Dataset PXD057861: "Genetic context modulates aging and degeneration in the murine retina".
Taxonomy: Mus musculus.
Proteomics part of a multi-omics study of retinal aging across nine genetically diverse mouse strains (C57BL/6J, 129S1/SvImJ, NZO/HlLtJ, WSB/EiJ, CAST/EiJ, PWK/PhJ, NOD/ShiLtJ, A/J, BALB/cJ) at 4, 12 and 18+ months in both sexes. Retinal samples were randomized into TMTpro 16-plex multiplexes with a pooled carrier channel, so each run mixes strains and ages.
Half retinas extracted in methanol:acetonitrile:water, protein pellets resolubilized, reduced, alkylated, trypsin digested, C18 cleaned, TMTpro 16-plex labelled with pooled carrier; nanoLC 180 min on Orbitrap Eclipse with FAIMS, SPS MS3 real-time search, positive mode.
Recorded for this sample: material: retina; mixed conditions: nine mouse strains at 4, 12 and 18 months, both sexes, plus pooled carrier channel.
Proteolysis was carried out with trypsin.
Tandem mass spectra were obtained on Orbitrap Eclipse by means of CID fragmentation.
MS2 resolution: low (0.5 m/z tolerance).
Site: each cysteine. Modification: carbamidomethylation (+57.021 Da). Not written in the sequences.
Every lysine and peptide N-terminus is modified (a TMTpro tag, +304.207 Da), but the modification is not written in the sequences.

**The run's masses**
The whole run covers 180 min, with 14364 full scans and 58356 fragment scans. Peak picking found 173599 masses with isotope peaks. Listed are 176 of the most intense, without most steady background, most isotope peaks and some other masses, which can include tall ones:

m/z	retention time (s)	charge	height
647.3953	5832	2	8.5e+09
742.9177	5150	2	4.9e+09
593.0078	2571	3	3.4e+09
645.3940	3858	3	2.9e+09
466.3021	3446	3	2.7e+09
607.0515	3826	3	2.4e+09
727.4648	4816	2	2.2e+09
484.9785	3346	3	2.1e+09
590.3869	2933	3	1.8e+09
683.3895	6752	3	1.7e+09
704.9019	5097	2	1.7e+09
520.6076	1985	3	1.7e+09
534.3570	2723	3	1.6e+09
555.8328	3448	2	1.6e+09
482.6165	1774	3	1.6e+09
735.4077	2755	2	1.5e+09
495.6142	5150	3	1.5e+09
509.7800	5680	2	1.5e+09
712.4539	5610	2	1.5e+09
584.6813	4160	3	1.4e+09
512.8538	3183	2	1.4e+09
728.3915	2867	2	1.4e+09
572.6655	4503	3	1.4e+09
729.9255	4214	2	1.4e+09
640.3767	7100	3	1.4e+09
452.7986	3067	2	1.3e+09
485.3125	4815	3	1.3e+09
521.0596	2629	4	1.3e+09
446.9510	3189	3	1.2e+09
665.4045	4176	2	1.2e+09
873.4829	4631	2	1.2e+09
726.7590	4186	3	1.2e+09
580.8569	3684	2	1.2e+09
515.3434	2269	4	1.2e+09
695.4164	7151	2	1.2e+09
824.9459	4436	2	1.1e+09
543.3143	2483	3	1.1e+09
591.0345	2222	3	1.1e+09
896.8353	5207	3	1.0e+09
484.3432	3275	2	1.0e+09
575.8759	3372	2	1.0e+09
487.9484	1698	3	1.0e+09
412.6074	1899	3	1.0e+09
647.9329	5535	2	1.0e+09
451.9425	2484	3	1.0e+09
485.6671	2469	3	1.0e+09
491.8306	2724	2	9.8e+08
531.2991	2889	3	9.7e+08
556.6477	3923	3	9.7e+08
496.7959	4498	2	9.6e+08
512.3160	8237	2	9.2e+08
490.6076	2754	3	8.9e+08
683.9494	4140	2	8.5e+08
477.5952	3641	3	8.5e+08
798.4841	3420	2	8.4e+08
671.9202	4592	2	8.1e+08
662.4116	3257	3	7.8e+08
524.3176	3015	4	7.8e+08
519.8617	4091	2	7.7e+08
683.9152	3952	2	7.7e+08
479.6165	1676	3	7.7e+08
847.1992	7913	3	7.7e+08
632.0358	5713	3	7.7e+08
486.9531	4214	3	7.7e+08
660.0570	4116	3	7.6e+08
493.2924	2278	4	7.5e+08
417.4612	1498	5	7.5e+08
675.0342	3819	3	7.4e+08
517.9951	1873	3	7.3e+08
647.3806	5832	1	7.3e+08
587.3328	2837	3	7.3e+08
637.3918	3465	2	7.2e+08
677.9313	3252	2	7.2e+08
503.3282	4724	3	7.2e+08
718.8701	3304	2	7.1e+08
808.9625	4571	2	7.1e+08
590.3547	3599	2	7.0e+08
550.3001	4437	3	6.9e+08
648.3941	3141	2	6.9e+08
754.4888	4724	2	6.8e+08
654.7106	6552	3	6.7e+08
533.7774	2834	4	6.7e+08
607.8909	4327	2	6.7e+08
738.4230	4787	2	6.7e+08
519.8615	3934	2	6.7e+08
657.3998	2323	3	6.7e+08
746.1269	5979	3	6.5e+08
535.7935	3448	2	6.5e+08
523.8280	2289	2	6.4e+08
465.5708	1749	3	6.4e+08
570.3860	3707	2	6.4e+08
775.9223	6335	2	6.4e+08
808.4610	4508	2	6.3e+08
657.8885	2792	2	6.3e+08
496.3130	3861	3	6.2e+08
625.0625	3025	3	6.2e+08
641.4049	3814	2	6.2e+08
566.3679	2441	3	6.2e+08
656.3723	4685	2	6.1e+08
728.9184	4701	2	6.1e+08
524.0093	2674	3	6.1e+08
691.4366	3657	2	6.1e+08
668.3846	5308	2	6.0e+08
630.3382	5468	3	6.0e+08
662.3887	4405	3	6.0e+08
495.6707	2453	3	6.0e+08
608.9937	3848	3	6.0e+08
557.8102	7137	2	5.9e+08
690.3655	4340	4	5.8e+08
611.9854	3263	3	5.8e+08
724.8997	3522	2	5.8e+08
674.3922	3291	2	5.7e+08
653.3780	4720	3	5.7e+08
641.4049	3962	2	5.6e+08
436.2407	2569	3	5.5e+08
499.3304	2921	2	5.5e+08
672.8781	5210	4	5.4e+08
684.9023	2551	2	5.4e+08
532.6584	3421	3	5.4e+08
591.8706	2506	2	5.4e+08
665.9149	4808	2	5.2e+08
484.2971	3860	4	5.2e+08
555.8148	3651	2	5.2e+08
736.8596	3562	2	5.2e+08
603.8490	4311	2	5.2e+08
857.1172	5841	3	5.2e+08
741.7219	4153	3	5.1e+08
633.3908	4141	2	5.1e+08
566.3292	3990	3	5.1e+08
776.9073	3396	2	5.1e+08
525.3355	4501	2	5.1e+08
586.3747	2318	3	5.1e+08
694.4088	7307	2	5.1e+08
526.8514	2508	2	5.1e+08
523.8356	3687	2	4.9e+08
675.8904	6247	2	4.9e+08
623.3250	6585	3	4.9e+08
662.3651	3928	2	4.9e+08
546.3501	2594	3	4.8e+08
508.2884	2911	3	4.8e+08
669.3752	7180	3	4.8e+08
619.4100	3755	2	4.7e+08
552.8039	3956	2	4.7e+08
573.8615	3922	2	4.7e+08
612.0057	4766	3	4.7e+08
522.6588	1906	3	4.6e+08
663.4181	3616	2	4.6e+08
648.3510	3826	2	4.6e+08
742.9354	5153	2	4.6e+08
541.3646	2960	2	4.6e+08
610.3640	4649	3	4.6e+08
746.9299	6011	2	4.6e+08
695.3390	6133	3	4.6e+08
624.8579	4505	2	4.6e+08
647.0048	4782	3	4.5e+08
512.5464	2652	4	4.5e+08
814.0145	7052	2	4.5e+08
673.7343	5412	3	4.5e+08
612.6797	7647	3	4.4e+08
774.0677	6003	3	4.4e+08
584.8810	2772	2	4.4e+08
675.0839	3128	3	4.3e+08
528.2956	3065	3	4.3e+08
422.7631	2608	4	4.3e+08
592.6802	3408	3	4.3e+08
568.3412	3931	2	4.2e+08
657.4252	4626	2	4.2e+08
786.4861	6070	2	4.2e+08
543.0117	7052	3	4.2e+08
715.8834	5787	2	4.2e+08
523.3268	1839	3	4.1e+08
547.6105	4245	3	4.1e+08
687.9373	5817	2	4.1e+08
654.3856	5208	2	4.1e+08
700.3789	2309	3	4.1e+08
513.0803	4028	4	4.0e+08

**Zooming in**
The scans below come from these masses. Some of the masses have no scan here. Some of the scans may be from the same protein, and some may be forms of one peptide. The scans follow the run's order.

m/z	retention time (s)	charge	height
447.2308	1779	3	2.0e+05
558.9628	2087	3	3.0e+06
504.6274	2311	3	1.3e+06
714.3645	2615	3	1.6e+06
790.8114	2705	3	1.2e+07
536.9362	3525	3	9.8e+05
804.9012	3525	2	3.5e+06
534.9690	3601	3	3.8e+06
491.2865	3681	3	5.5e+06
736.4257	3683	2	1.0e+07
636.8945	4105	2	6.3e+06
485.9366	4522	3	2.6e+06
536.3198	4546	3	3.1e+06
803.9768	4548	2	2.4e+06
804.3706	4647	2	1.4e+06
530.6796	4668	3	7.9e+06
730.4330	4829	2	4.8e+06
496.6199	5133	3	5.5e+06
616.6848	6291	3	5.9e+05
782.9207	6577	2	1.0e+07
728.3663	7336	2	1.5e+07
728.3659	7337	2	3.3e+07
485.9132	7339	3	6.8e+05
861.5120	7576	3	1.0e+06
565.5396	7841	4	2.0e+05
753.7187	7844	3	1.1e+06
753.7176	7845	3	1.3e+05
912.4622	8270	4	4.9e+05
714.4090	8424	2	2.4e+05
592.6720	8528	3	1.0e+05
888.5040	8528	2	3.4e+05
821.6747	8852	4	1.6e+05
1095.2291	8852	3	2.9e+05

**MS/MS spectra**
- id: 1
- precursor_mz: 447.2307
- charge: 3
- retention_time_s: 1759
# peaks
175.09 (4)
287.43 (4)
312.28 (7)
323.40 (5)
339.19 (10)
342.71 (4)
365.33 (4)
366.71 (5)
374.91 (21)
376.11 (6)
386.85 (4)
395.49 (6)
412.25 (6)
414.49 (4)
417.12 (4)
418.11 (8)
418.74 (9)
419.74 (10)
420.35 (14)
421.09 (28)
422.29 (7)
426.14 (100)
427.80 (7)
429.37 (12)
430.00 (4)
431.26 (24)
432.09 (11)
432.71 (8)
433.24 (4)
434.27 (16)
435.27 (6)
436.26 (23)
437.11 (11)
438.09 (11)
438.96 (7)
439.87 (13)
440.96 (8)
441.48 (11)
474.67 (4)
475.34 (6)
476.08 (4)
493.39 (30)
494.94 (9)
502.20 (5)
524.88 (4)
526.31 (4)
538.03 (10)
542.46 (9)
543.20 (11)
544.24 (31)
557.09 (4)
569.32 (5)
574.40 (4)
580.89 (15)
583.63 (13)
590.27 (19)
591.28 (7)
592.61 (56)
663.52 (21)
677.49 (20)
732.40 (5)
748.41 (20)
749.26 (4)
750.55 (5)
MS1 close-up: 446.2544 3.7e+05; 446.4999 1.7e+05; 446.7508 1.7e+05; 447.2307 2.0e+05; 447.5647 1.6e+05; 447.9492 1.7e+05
Identified fragments: y(2) (312.28), y(4) (590.27), y(5) (677.49), y(5)(2+) (339.19), y(6) (748.41), y(6)(2+) (374.91), b(2) (493.39), b(3) (592.61), b(4) (663.52), b(5) (750.55), b(8)(2+) (583.63), y(4)+i (591.28), y(6)+i (749.26)
Shortlist:
#1 STVASMM[+15.9949]HR (70%)
#2 STVASM[+15.9949]MHR (25%)
The doubt is over which residue is modified.
Protein: Calcium/calmodulin-dependent protein kinase type II subunit delta (Camk2d, Q6PHZ2) (or a close relative)

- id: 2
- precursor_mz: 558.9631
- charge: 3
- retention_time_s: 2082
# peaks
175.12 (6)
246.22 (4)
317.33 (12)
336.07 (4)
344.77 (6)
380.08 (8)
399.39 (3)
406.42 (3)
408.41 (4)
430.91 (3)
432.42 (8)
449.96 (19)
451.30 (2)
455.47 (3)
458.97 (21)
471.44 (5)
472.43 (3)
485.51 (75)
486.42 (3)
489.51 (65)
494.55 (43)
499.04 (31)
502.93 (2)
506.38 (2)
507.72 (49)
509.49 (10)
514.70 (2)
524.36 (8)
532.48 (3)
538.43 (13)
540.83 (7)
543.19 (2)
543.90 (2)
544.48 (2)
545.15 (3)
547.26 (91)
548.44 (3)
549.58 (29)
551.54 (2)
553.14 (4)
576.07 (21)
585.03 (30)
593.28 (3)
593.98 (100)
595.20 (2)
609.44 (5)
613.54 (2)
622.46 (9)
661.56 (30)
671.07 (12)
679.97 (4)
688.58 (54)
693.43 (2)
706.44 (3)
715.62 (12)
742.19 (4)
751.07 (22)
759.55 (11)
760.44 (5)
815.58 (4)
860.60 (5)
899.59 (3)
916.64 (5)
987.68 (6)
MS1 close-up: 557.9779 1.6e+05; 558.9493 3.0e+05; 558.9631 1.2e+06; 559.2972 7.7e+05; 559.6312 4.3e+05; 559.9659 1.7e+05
Identified fragments: y(3) (317.33), y(4) (432.42), y(5) (489.51), y(7) (688.58), y(7)(2+) (344.77), y(8) (759.55), y(9) (860.60), y(9)(2+) (430.91), y(11)(2+) (507.72), y(13)(2+) (585.03), b(1) (406.42), b(4) (661.56), b(6) (815.58), b(7) (916.64), b(7)(2+) (458.97), b(8) (987.68), b(8)(2+) (494.55), b(10)(2+) (593.98), b(11)(2+) (622.46), b(12)(2+) (679.97), b(13)(2+) (715.62), b(14)(2+) (751.07), y(5)-H2O (471.44), y(10)-H2O (899.59), y(11)-H2O(2+) (499.04), y(13)-H2O(2+) (576.07), b(7)-H2O(2+) (449.96), b(8)-H2O(2+) (485.51), b(9)-H2O(2+) (549.58), b(11)-H2O(2+) (613.54), b(12)-H2O(2+) (671.07), b(5)(2+) or y(8)(2+) (380.08), y(8)+i (760.44)
Shortlist:
#1 TTPGPGTAQAGDAAR (99%)
Protein: Synaptogyrin-3 (Syngr3, Q8R191)

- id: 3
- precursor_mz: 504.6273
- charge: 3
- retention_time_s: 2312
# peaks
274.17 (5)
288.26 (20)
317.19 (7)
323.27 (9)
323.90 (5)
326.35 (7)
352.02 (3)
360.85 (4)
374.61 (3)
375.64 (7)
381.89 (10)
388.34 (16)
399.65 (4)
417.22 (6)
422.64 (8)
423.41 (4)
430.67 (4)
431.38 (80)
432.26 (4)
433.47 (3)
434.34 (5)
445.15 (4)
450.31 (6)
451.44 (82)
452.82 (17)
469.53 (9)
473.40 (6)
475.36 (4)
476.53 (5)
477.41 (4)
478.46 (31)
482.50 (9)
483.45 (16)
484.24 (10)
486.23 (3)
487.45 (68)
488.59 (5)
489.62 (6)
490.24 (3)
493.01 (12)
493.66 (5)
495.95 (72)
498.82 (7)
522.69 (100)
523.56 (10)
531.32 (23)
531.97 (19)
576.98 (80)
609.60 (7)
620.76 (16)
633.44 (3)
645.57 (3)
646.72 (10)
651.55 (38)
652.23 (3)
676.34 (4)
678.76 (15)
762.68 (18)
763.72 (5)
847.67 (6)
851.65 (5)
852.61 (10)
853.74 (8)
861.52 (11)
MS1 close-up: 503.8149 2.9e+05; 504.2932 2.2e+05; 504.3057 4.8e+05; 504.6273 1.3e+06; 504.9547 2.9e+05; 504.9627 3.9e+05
Identified fragments: y(1) (451.44), y(3) (651.55), b(5) (762.68), b(5)(2+) (381.89), b(6) (861.52), b(6)(2+) (431.38), b(7)(2+) (495.95), b(8)(2+) (531.32), y(2) or b(8)-H2O(2+) (522.69), b(5)+i (763.72)
Shortlist:
#1 TANGNVEAK (98%)
Protein: Metastasis-associated protein MTA2 (Mta2, Q9R190) (or a close relative)

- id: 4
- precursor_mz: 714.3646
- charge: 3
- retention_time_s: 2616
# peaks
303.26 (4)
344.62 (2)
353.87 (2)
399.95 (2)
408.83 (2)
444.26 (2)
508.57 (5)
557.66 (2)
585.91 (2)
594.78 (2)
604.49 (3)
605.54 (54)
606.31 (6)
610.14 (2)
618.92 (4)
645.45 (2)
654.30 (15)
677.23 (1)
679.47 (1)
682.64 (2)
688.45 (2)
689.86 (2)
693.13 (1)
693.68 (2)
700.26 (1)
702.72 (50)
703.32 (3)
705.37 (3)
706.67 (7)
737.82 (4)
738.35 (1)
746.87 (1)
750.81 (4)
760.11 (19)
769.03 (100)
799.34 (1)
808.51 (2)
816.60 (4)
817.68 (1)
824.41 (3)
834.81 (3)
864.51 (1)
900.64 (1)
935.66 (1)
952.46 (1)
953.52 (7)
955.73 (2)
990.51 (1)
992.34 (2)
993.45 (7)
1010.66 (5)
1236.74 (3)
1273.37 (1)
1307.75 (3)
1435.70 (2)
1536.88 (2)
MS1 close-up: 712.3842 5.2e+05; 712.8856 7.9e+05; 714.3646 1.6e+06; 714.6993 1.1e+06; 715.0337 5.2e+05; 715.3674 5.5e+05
Identified fragments: y(2) (508.57), y(3) (605.54), y(4) (706.67), y(4)(2+) (353.87), y(5) (834.81), y(11)(2+) (702.72), b(6) (953.52), b(7) (1010.66), b(9) (1236.74), b(9)(2+) (618.92), b(10) (1307.75), b(10)(2+) (654.30), b(11) (1435.70), b(12) (1536.88), b(12)(2+) (769.03), y(5)-H2O (816.60), b(9)-H2O(2+) (610.14), b(10)-H2O(2+) (645.45), b(12)-H2O(2+) (760.11), b(13)-H2O(2+) (808.51), y(5)-H2O+i (817.68)
Shortlist:
#1 CNTGSEGPEAQTPGK (99%)
Protein: Membrane-associated phosphatidylinositol transfer protein 1 (Pitpnm1, O35954)

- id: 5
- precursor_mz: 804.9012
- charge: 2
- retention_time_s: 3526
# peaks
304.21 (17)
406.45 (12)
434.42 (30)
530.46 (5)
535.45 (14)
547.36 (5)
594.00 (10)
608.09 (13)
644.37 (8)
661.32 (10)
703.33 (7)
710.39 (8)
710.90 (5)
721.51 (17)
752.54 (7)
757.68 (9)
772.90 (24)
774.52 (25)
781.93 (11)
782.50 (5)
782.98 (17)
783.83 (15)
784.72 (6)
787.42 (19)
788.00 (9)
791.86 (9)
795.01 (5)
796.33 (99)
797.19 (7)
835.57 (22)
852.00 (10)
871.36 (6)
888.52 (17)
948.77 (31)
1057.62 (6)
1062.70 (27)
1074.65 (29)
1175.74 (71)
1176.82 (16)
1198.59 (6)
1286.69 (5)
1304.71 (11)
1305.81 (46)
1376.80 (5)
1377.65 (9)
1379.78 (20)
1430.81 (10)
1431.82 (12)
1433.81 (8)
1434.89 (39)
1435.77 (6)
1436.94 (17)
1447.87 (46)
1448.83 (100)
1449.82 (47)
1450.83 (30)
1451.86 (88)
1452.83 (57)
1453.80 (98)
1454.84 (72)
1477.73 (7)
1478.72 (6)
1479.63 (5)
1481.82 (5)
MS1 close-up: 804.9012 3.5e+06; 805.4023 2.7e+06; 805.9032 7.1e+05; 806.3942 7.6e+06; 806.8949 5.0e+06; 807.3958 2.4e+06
Identified fragments: y(2) (304.21), y(4) (547.36), y(5) (661.32), y(6) (774.52), y(7) (888.52), y(8) (1074.65), y(9) (1175.74), b(1) (434.42), b(2) (535.45), b(3) (721.51), b(4) (835.57), b(5) (948.77), b(6) (1062.70), b(8) (1305.81), b(9) (1434.89), y(4)-NH3 (530.46), y(5)-NH3 (644.37), y(8)-NH3 (1057.62), a(1) (406.45), p-H2O(2+) (796.33), b(9)+i (1435.77)
Shortlist:
#1 ETWNLNNEER (99%)
Protein: Aryl-hydrocarbon-interacting protein-like 1 (Aipl1, Q924K1)

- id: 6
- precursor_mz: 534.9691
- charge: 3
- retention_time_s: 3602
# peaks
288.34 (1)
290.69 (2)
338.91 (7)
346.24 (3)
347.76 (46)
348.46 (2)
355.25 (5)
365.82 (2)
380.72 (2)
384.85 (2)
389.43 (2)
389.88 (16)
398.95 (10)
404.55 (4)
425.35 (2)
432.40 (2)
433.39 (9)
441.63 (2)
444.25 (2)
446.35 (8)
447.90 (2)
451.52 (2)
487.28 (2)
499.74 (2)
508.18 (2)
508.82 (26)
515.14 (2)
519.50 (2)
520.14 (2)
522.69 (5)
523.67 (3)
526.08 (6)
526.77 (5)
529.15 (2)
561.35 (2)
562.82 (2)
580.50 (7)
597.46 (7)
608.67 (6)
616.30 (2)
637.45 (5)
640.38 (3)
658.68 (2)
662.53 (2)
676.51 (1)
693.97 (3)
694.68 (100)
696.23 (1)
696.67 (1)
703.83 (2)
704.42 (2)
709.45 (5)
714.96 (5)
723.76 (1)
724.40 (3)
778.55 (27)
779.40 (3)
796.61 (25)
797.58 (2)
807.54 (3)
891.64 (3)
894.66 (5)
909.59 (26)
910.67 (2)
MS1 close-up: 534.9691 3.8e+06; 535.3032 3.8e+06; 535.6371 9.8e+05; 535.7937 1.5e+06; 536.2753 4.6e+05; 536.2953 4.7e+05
Identified fragments: y(3) (425.35), y(5) (597.46), y(6) (694.68), y(6)(2+) (347.76), y(7) (807.54), y(7)(2+) (404.55), y(8) (894.66), y(8)(2+) (447.90), b(1) (433.39), b(2) (580.50), b(3) (709.45), b(4) (796.61), b(4)(2+) (398.95), b(5) (909.59), b(4)-H2O (778.55), b(5)-H2O (891.64), b(5)-H2O(2+) (446.35), b(4)-H2O+i (779.40), b(4)+i (797.58), b(5)+i (910.67)
Shortlist:
#1 QFESLPATHIR (99%)
Protein: Metastasis-associated protein MTA2 (Mta2, Q9R190)

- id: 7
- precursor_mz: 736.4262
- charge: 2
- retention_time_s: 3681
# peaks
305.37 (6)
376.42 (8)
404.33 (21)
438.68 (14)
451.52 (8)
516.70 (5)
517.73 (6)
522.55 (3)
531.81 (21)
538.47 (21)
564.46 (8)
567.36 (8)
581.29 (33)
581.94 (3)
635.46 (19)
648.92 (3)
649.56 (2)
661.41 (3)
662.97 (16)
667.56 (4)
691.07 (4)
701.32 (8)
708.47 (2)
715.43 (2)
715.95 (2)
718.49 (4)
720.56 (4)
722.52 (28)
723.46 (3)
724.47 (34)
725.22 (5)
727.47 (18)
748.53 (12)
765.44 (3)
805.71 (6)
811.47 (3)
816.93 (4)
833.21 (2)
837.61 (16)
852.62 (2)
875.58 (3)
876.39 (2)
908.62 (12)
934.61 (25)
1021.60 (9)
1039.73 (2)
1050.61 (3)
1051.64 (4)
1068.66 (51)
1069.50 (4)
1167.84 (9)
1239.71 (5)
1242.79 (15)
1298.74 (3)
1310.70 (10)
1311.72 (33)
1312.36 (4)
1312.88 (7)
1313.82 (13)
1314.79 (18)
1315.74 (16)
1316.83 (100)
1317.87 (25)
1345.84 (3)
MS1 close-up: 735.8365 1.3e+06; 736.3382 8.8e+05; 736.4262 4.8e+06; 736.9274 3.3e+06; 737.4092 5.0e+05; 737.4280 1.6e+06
Identified fragments: y(1) (451.52), y(2) (538.47), y(3) (667.56), y(4) (724.47), y(5) (837.61), y(6) (908.62), y(7) (1068.66), b(1) (404.33), b(2) (564.46), b(3) (635.46), b(4) (748.53), b(6) (934.61), b(7) (1021.60), y(3)-H2O (649.56), y(7)-H2O (1050.61), y(7)-NH3 (1051.64), a(1) (376.42), a(4) (720.56), p-H2O(2+) (727.47), y(7)+i (1069.50)
Shortlist:
#1 VCALGESK (99%)
Protein: WD repeat-containing protein 1 (Wdr1, O88342)

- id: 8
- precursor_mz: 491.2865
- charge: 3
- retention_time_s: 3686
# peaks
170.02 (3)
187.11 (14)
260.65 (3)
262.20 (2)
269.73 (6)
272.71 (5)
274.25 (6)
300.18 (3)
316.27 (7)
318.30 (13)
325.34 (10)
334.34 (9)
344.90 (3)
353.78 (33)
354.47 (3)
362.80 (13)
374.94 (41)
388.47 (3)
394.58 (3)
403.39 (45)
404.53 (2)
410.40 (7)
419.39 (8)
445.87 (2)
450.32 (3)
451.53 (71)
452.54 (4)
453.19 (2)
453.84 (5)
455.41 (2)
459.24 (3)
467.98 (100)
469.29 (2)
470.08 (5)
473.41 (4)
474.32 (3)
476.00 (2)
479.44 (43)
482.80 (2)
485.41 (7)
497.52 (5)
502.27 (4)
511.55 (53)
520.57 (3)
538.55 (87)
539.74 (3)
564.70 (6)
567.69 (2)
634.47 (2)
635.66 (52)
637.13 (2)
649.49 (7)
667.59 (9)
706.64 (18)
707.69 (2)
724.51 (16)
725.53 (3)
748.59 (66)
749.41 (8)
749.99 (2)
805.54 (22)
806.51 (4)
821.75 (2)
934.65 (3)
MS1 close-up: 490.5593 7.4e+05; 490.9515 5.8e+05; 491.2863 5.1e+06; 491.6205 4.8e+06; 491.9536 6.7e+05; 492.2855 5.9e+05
The same neutral mass as scan 7, in a different charge state and at about the same time. Recurring here: scan 7's b(3), b(4), b(6), y(1), y(2), y(3) and y(4).
Identified fragments: y(1) (451.53), y(2) (538.55), y(3) (667.59), y(3)(2+) (334.34), y(4) (724.51), y(4)(2+) (362.80), y(5)(2+) (419.39), b(3) (635.66), b(3)(2+) (318.30), b(4) (748.59), b(4)(2+) (374.94), b(5) (805.54), b(5)(2+) (403.39), b(6) (934.65), b(6)(2+) (467.98), b(7)(2+) (511.55), y(2)-H2O (520.57), y(4)-H2O (706.64), y(1)+i (452.54), y(2)+i (539.74), y(4)-H2O+i (707.69), y(4)+i (725.53), b(4)+i (749.41), b(5)+i (806.51)
Shortlist:
#1 VCALGESK (99%)
Protein: WD repeat-containing protein 1 (Wdr1, O88342)

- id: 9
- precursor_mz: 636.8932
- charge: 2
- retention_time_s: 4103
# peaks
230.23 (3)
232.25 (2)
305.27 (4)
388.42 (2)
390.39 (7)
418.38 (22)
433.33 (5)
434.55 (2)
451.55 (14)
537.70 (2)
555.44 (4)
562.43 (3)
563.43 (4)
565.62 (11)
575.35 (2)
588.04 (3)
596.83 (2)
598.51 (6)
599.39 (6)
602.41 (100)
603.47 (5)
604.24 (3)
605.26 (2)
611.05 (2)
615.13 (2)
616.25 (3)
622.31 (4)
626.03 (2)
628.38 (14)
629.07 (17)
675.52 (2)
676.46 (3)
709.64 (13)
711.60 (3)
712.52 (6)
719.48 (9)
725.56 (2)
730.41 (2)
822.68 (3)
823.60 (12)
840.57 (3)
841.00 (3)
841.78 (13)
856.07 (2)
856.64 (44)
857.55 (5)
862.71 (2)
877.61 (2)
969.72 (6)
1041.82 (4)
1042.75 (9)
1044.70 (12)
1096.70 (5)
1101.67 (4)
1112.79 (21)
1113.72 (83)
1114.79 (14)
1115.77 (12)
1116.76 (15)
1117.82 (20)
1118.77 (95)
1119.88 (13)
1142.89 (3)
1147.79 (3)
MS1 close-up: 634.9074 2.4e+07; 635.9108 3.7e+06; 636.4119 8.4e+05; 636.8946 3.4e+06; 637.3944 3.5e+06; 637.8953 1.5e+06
Identified fragments: nothing assigned
Shortlist: unknown

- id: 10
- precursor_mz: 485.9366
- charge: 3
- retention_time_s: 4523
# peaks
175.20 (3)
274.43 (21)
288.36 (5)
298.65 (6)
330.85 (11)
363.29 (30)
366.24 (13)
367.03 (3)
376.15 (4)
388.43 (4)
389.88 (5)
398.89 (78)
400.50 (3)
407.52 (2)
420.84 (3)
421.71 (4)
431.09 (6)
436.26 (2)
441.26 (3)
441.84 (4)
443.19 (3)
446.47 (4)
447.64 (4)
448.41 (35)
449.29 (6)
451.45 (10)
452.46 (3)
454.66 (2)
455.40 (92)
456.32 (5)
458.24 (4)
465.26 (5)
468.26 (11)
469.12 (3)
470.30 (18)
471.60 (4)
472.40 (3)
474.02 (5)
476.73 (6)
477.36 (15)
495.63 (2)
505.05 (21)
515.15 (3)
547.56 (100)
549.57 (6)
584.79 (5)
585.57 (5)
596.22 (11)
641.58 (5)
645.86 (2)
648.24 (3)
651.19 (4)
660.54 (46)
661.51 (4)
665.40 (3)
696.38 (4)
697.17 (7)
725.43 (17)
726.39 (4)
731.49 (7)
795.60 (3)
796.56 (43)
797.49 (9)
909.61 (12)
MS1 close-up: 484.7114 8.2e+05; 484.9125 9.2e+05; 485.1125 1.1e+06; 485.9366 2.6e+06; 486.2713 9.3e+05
Identified fragments: y(1) (175.20), y(2) (288.36), y(3) (448.41), y(4) (547.56), y(4)(2+) (274.43), y(5) (660.54), y(5)(2+) (330.85), y(6) (731.49), y(6)(2+) (366.24), b(1) (468.26), b(2) (596.22), b(3) (725.43), b(3)(2+) (363.29), b(4) (796.56), b(4)(2+) (398.89), b(5) (909.61), b(5)(2+) (455.40), b(6)(2+) (505.05), y(3)+i (449.29), b(1)+i (469.12), y(5)+i (661.51), b(3)+i (726.39), b(4)+i (797.49)
Shortlist:
#1 YQEAIVCLR (99%)
Protein: Aryl-hydrocarbon-interacting protein-like 1 (Aipl1, Q924K1)

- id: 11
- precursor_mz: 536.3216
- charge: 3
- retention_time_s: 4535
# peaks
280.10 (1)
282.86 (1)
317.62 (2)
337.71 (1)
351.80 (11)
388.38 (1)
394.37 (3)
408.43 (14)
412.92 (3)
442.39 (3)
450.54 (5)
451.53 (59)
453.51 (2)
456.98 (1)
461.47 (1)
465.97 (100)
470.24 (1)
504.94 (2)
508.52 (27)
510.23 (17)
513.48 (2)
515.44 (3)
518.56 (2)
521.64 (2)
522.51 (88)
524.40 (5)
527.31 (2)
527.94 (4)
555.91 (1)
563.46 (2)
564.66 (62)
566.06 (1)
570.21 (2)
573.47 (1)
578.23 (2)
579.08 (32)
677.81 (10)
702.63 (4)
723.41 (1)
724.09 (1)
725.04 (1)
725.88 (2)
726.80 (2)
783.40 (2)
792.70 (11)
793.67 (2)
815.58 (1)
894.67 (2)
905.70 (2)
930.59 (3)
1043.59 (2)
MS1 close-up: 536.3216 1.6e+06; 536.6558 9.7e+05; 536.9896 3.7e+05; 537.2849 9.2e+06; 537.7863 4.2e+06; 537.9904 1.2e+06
Identified fragments: y(1) (451.53), y(2) (564.66), y(3) (677.81), y(4) (792.70), y(5) (905.70), y(5)(2+) (453.51), b(1) (442.39), b(3) (702.63), b(3)(2+) (351.80), b(4)(2+) (408.43), b(5) (930.59), b(5)(2+) (465.97), b(6) (1043.59), b(6)(2+) (522.51), b(7)(2+) (579.08), b(6)-H2O(2+) (513.48), b(7)-H2O(2+) (570.21), y(4)+i (793.67)
Shortlist:
#1 HMEIDIIK (99%)
Protein: Vacuolar protein sorting-associated protein 26B (Vps26b, Q8C0E2)

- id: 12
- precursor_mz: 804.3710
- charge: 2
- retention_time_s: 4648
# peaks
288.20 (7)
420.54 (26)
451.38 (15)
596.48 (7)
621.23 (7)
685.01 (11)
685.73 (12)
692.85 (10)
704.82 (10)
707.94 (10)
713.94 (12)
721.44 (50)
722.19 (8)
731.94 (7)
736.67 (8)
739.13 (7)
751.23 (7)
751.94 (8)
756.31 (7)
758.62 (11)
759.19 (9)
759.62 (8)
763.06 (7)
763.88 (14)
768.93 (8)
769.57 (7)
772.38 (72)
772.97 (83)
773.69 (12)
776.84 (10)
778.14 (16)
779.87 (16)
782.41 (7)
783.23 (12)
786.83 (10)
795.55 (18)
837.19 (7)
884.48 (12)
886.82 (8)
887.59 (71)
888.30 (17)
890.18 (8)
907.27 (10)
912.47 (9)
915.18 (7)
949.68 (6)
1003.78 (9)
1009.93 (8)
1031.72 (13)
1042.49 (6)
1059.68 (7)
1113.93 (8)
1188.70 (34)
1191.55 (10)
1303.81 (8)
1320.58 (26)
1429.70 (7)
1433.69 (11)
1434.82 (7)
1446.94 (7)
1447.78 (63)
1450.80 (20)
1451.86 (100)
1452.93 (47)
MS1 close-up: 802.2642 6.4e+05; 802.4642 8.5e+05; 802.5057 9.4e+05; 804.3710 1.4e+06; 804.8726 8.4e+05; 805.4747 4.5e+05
Identified fragments: y(2) (288.20), y(6) (887.59), y(8) (1059.68), y(9) (1188.70), b(1) (420.54), b(4) (721.44), b(5) (884.48), b(6) (1031.72), b(7) (1191.55), b(8) (1320.58), b(9) (1433.69), y(8)-NH3 (1042.49), p-H2O(2+) (795.55), b(9)+i (1434.82)
Shortlist:
#1 DEGDYFCELR (99%)
Protein: a variant or close relative of Thy-1 membrane glycoprotein (Thy1, P01831)

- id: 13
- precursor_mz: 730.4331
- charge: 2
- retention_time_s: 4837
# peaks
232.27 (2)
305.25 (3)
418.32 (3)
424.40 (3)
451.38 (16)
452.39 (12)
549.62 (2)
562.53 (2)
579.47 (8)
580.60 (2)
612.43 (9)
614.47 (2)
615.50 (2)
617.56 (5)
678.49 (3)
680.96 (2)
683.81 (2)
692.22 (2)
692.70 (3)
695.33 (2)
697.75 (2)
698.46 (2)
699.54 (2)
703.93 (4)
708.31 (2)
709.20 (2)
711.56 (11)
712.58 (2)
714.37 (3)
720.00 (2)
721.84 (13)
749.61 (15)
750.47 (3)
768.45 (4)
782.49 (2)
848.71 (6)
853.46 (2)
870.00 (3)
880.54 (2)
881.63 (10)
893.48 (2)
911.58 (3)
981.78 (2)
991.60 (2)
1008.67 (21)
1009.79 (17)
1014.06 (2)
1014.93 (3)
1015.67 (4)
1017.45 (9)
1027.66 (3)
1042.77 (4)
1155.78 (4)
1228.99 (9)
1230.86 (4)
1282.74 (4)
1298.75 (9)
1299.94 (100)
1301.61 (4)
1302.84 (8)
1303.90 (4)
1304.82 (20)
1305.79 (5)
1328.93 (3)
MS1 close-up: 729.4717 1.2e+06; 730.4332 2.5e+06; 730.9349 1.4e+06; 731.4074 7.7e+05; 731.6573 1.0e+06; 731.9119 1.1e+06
Identified fragments: y(1) (451.38), y(2) (579.47), y(3) (692.70), y(4) (749.61), y(5) (848.71), y(6) (1008.67), b(1) (452.39), b(2) (612.43), b(3) (711.56), b(4) (768.45), b(5) (881.63), a(1) (424.40), p-H2O(2+) (721.84), y(2)+i (580.60), b(3)+i (712.58)
Shortlist:
#1 FCVGLQK (99%)
Protein: Creatine kinase M-type (Ckm, P07310)

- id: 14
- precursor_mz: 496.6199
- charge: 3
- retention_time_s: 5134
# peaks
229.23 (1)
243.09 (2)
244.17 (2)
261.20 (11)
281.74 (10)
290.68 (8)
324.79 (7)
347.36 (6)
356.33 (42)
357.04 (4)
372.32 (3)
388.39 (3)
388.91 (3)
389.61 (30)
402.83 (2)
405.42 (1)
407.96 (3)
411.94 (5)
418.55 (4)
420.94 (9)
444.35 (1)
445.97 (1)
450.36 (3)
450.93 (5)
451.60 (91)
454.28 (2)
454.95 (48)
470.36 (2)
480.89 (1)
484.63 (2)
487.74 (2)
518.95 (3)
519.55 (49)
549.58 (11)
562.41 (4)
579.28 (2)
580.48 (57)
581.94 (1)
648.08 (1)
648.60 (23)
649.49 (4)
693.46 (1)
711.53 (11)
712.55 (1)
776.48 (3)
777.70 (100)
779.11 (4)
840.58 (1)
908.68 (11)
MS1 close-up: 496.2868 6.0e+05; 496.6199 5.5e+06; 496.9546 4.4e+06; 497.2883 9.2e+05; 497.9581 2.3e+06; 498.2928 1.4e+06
Identified fragments: y(1) (451.60), y(2) (580.48), y(3) (711.53), y(3)(2+) (356.33), y(4)(2+) (420.94), y(5)(2+) (470.36), b(1) (418.55), b(2) (549.58), b(3) (648.60), b(4) (777.70), b(4)(2+) (389.61), b(5) (908.68), b(5)(2+) (454.95), b(6)(2+) (519.55), y(4)-H2O(2+) (411.94), b(3)+i (649.49), y(3)+i (712.55)
Shortlist:
#1 LMVEMEK (99%)
Protein: Creatine kinase M-type (Ckm, P07310)

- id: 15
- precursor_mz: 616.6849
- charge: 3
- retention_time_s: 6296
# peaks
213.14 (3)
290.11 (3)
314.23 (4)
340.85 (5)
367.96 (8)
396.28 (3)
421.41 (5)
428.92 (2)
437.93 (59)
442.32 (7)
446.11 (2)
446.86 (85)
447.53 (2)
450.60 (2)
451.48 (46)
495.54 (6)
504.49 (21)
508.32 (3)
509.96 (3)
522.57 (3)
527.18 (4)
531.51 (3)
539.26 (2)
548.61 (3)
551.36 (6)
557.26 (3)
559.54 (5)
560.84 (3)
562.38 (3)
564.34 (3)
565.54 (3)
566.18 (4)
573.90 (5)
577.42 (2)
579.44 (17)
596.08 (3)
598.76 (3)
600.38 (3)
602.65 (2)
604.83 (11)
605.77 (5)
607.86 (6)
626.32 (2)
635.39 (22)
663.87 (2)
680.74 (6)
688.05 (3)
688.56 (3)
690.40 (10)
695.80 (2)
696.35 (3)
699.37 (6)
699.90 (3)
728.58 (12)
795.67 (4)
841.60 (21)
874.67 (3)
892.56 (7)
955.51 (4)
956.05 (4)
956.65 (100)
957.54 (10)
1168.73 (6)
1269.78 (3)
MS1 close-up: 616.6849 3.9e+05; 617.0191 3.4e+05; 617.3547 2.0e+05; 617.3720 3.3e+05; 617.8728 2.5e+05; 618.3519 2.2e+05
Identified fragments: y(1) (451.48), y(2) (579.44), y(3)(2+) (340.85), y(4) (795.67), y(5) (892.56), y(5)(2+) (446.86), y(6)(2+) (504.49), y(7)(2+) (560.84), b(2) (565.54), b(3) (728.58), b(4) (841.60), b(5) (956.65), b(7) (1168.73), b(8) (1269.78), b(8)(2+) (635.39), y(5)-H2O(2+) (437.93), b(9)-H2O(2+) (690.40), b(5)+i (957.54)
Shortlist:
#1 LFYLDPDTQK (99%)
Protein: Dedicator of cytokinesis protein 9 (Dock9, Q8BIK4)

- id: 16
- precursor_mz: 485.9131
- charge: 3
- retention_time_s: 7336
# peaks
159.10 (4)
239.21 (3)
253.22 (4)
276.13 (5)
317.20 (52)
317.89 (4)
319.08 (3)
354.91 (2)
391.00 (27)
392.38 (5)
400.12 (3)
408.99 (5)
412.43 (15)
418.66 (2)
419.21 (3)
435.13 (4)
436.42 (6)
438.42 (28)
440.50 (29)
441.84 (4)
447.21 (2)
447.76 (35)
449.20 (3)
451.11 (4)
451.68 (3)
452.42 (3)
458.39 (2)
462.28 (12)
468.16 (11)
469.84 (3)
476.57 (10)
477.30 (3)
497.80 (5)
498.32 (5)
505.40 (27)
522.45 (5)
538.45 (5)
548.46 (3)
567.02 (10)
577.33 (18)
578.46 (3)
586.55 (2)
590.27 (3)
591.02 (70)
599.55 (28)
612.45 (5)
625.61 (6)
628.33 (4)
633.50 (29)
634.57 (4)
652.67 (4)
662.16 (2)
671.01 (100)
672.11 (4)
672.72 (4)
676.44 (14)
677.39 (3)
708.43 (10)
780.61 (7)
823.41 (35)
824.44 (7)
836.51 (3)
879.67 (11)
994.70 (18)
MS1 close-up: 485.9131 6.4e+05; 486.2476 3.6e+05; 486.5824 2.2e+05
Identified fragments: y(2) (276.13), y(3) (462.28), y(4) (577.33), y(5) (676.44), y(6) (823.41), b(1) (392.38), b(2) (505.40), b(3) (633.50), b(4) (780.61), b(4)(2+) (391.00), b(5) (879.67), b(5)(2+) (440.50), b(6) (994.70), b(7)(2+) (591.02), b(8)(2+) (671.01), y(4)+i (578.46), b(3)+i (634.57), y(5)+i (677.39), y(6)+i (824.44)
Shortlist:
#1 SIQFVDWCP (99%)
Protein: Tubulin alpha-1B chain (Tuba1b, P05213) (or a close relative)

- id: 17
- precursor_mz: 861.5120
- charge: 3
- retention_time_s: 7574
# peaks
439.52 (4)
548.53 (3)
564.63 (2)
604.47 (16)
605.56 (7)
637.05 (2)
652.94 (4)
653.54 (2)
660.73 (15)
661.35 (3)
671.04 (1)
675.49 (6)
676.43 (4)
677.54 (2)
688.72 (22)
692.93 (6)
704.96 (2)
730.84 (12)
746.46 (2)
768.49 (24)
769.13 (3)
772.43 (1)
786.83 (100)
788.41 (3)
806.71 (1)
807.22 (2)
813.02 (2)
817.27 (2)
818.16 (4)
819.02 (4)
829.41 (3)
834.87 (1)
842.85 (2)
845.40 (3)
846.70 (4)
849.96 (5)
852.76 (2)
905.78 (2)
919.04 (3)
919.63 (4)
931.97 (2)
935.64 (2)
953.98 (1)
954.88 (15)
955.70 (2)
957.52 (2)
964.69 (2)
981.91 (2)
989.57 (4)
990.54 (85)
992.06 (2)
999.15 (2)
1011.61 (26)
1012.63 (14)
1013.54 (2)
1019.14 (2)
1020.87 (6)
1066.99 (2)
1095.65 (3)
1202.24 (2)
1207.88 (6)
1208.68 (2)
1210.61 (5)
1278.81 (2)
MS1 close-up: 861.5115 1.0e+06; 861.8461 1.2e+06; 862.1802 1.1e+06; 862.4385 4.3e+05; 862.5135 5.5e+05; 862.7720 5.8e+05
Identified fragments: y(5) (604.47), y(6) (675.49), y(10) (1011.61), y(12) (1207.88), b(9)(2+) (688.72), b(11)(2+) (786.83), b(15)(2+) (954.88), b(16)(2+) (990.54), y(5)+i (605.56), y(10)+i (1012.63), y(12)+i (1208.68)
Shortlist:
#1 KPAAGLSAAPVPPAAAPLLDF (99%)
Protein: Reticulon-4 (Rtn4, Q99P72)

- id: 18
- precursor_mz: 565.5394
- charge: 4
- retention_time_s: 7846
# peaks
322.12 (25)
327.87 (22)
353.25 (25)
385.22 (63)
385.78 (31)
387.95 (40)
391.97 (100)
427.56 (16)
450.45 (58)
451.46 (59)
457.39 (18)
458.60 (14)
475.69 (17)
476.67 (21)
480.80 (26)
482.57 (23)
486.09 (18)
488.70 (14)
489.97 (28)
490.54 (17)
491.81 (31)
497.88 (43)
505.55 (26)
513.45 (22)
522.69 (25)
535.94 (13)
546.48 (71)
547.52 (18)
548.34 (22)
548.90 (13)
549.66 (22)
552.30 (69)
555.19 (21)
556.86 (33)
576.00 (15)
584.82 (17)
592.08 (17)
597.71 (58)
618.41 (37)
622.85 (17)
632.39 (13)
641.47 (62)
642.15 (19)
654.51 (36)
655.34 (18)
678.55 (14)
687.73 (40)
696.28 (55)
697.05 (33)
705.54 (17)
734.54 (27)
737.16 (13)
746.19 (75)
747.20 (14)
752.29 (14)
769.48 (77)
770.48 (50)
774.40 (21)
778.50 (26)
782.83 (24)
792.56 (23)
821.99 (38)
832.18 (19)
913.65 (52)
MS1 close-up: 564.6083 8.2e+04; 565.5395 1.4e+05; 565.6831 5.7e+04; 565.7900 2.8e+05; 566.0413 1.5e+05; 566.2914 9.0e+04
Identified fragments: y(3) (450.45), y(4) (597.71), y(5) (654.51), y(6) (769.48), y(11)(2+) (641.47), y(12)(2+) (734.54), y(16)(2+) (913.65), b(2) (505.55), b(3) (618.41), b(4) (705.54), b(5) (792.56), b(11)(2+) (746.19), b(13)(2+) (832.18), y(5)+i (655.34), y(6)+i (770.48)
Shortlist:
#1 EALSSWLQDGVDGFQFR (99%)
Protein: Amino acid transporter heavy chain SLC3A2 (Slc3a2, P10852)

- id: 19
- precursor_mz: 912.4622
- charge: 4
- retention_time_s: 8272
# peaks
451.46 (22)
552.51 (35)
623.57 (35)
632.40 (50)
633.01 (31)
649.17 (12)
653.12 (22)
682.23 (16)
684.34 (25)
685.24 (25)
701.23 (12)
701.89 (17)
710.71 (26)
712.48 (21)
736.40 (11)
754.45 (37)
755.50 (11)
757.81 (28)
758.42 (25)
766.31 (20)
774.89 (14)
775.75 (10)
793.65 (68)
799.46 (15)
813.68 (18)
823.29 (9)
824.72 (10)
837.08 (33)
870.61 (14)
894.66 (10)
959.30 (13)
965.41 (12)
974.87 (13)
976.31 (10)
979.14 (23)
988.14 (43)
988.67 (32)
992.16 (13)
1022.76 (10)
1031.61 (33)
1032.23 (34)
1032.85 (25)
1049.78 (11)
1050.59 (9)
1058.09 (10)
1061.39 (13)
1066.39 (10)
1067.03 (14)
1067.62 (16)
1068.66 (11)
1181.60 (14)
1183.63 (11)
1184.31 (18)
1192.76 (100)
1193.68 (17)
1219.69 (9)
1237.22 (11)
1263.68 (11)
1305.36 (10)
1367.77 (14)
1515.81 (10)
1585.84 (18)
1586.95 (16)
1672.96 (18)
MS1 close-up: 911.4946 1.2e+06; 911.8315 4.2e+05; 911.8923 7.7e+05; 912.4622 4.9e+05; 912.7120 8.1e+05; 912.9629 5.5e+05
Identified fragments: y(1) (451.46), y(2) (552.51), y(3) (623.57), y(4) (754.45), y(9) (1263.68), y(9)(2+) (632.40), y(10)(2+) (682.23), y(11)(2+) (710.71), y(13)(2+) (824.72), y(16)(2+) (988.14), y(17)(2+) (1031.61), y(18)(2+) (1067.03), b(7) (1181.60), b(9) (1367.77), b(11) (1585.84), b(11)(2+) (793.65), b(12) (1672.96), b(12)(2+) (837.08), b(19)(2+) (1192.76), y(16)-H2O(2+) (979.14), y(17)-H2O(2+) (1022.76), b(19)-H2O(2+) (1183.63), y(4)+i (755.50), b(11)+i (1586.95)
Shortlist:
#1 WNSNDFIDAFASPTEVEGVPDPTVMATK (99%)
Protein: Membrane-associated phosphatidylinositol transfer protein 1 (Pitpnm1, O35954)

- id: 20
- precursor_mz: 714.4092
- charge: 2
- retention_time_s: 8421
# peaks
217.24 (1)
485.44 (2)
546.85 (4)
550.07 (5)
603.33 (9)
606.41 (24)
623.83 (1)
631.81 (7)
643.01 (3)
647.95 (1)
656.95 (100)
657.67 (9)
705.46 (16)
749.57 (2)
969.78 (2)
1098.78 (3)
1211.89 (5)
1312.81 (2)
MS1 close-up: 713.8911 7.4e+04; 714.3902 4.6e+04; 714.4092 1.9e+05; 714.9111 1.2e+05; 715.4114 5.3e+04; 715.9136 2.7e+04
Identified fragments: y(2) (217.24), b(4) (749.57), b(6) (969.78), b(7) (1098.78), b(8) (1211.89), b(9) (1312.81), p-H2O(2+) (705.46)
Shortlist:
#1 LFLAGYELTP (90%)
Protein: Vacuolar protein sorting-associated protein 26B (Vps26b, Q8C0E2)

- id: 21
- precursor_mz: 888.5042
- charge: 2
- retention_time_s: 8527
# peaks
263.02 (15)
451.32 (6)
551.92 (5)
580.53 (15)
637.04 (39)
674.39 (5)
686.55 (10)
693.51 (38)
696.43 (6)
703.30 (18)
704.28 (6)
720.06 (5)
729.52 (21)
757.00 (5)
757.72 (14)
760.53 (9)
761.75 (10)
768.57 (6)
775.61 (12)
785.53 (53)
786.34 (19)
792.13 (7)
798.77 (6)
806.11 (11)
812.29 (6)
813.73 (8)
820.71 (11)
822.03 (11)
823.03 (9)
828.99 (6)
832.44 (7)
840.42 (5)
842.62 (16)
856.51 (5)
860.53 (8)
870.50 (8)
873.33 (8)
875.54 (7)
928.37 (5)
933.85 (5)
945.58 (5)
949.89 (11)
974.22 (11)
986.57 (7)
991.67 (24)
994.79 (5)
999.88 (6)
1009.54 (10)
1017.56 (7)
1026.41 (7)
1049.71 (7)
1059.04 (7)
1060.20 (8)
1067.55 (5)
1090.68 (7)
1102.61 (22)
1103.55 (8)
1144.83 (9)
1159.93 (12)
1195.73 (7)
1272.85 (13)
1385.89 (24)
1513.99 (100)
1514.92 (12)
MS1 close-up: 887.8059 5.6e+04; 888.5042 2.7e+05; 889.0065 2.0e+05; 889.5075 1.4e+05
Identified fragments: y(6) (674.39), y(9) (991.67), y(10) (1090.68), b(4) (686.55), b(5) (785.53), b(6) (842.62), b(8) (1102.61), b(10) (1272.85), b(11) (1385.89), b(12) (1513.99), b(5)-NH3 (768.57), b(5)+i (786.34), b(8)+i (1103.55), b(12)+i (1514.92)
Shortlist:
#1 GPNIVGPYGILQPF (99%)
Protein: NADH-ubiquinone oxidoreductase chain 1 (Mtnd1, P03888)

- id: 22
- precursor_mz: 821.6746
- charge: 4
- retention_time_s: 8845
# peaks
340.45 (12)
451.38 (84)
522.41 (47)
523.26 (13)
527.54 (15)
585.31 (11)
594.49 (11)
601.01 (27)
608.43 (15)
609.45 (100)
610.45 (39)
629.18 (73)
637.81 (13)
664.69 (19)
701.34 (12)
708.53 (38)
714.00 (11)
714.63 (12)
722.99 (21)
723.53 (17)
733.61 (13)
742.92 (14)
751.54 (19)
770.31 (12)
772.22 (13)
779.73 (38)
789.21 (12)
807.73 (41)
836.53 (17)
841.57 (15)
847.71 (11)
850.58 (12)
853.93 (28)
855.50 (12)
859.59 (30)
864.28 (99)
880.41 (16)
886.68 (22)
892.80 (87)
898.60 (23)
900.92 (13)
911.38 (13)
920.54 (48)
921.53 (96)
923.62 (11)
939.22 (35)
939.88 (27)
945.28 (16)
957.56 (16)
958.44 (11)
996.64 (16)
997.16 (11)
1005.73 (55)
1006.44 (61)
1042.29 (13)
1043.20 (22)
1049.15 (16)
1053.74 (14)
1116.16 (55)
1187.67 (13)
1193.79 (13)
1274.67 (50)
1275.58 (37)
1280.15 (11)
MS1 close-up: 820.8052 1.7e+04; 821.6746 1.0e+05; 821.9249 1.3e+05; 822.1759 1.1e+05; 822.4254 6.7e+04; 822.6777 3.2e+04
Identified fragments: y(1) (451.38), y(2) (522.41), y(3) (609.45), y(4) (708.53), y(5) (855.50), y(7) (1053.74), y(7)(2+) (527.54), y(8)(2+) (601.01), y(10)(2+) (722.99), y(11)(2+) (779.73), y(15)(2+) (1005.73), y(16)(2+) (1049.15), y(19)(2+) (1193.79), b(4) (751.54), b(5) (898.60), b(8) (1187.67), b(9) (1274.67), b(12)(2+) (807.73), b(13)(2+) (864.28), b(14)(2+) (920.54), b(17)(2+) (1116.16), b(5)-H2O (880.41), y(2)+i (523.26), y(3)+i (610.45), b(9)+i (1275.58)
Shortlist:
#1 ESETFSDSSPIEIIDEFPTFVSAK (99%)
Protein: Reticulon-4 (Rtn4, Q99P72)

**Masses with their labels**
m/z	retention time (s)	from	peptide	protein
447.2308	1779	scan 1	STVASMM[+15.9949]HR (site uncertain)	Camk2d (or a close relative)
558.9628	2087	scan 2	TTPGPGTAQAGDAAR	Syngr3
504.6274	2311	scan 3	TANGNVEAK	Mta2 (or a close relative)
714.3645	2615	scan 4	CNTGSEGPEAQTPGK	Pitpnm1
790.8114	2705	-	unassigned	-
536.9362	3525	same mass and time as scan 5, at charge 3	ETWNLNNEER	Aipl1
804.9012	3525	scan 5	ETWNLNNEER	Aipl1
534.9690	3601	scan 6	QFESLPATHIR	Mta2
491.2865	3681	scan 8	VCALGESK	Wdr1
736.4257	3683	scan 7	VCALGESK	Wdr1
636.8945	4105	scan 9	unassigned	-
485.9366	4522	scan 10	YQEAIVCLR	Aipl1
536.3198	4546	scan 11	HMEIDIIK	Vps26b
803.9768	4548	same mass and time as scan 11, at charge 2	HMEIDIIK	Vps26b
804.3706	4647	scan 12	DEGDYFCELR	a variant or close relative of Thy1
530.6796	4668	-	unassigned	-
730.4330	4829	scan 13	FCVGLQK	Ckm
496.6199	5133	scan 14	LMVEMEK	Ckm
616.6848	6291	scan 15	LFYLDPDTQK	Dock9
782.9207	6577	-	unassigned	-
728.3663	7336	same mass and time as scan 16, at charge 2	SIQFVDWCP	Tuba1b (or a close relative)
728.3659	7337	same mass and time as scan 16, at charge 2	SIQFVDWCP	Tuba1b (or a close relative)
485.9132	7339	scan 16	SIQFVDWCP	Tuba1b (or a close relative)
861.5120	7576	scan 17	KPAAGLSAAPVPPAAAPLLDF	Rtn4
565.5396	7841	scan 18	EALSSWLQDGVDGFQFR	Slc3a2
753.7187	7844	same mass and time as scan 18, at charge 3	EALSSWLQDGVDGFQFR	Slc3a2
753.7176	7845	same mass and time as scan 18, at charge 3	EALSSWLQDGVDGFQFR	Slc3a2
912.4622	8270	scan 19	WNSNDFIDAFASPTEVEGVPDPTVMATK	Pitpnm1
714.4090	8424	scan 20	LFLAGYELTP	Vps26b
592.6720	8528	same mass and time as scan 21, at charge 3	GPNIVGPYGILQPF	Mtnd1
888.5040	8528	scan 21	GPNIVGPYGILQPF	Mtnd1
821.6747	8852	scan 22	ESETFSDSSPIEIIDEFPTFVSAK	Rtn4
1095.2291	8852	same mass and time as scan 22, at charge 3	ESETFSDSSPIEIIDEFPTFVSAK	Rtn4

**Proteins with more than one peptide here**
- Scans 3 and 6: 2 peptides of Metastasis-associated protein MTA2 (Mta2, Q9R190). These scans cover residues 33-41 and 93-103 of its 668 residues. 1 of the peptides could also come from a close relative.
- Scans 4 and 19: 2 peptides of Membrane-associated phosphatidylinositol transfer protein 1 (Pitpnm1, O35954). These scans cover residues 259-273 and 371-398 of its 1243 residues.
- Scans 5 and 10: 2 peptides of Aryl-hydrocarbon-interacting protein-like 1 (Aipl1, Q924K1). These scans cover residues 165-174 and 201-209 of its 328 residues.
- Scans 11 and 20: 2 peptides of Vacuolar protein sorting-associated protein 26B (Vps26b, Q8C0E2). These scans cover residues 204-211 and 248-257 of its 336 residues.
- Scans 13 and 14: 2 peptides of Creatine kinase M-type (Ckm, P07310). These scans cover residues 253-259 and 359-365 of its 381 residues.
- Scans 17 and 22: 2 peptides of Reticulon-4 (Rtn4, Q99P72). These scans cover residues 59-79 and 831-854 of its 1162 residues.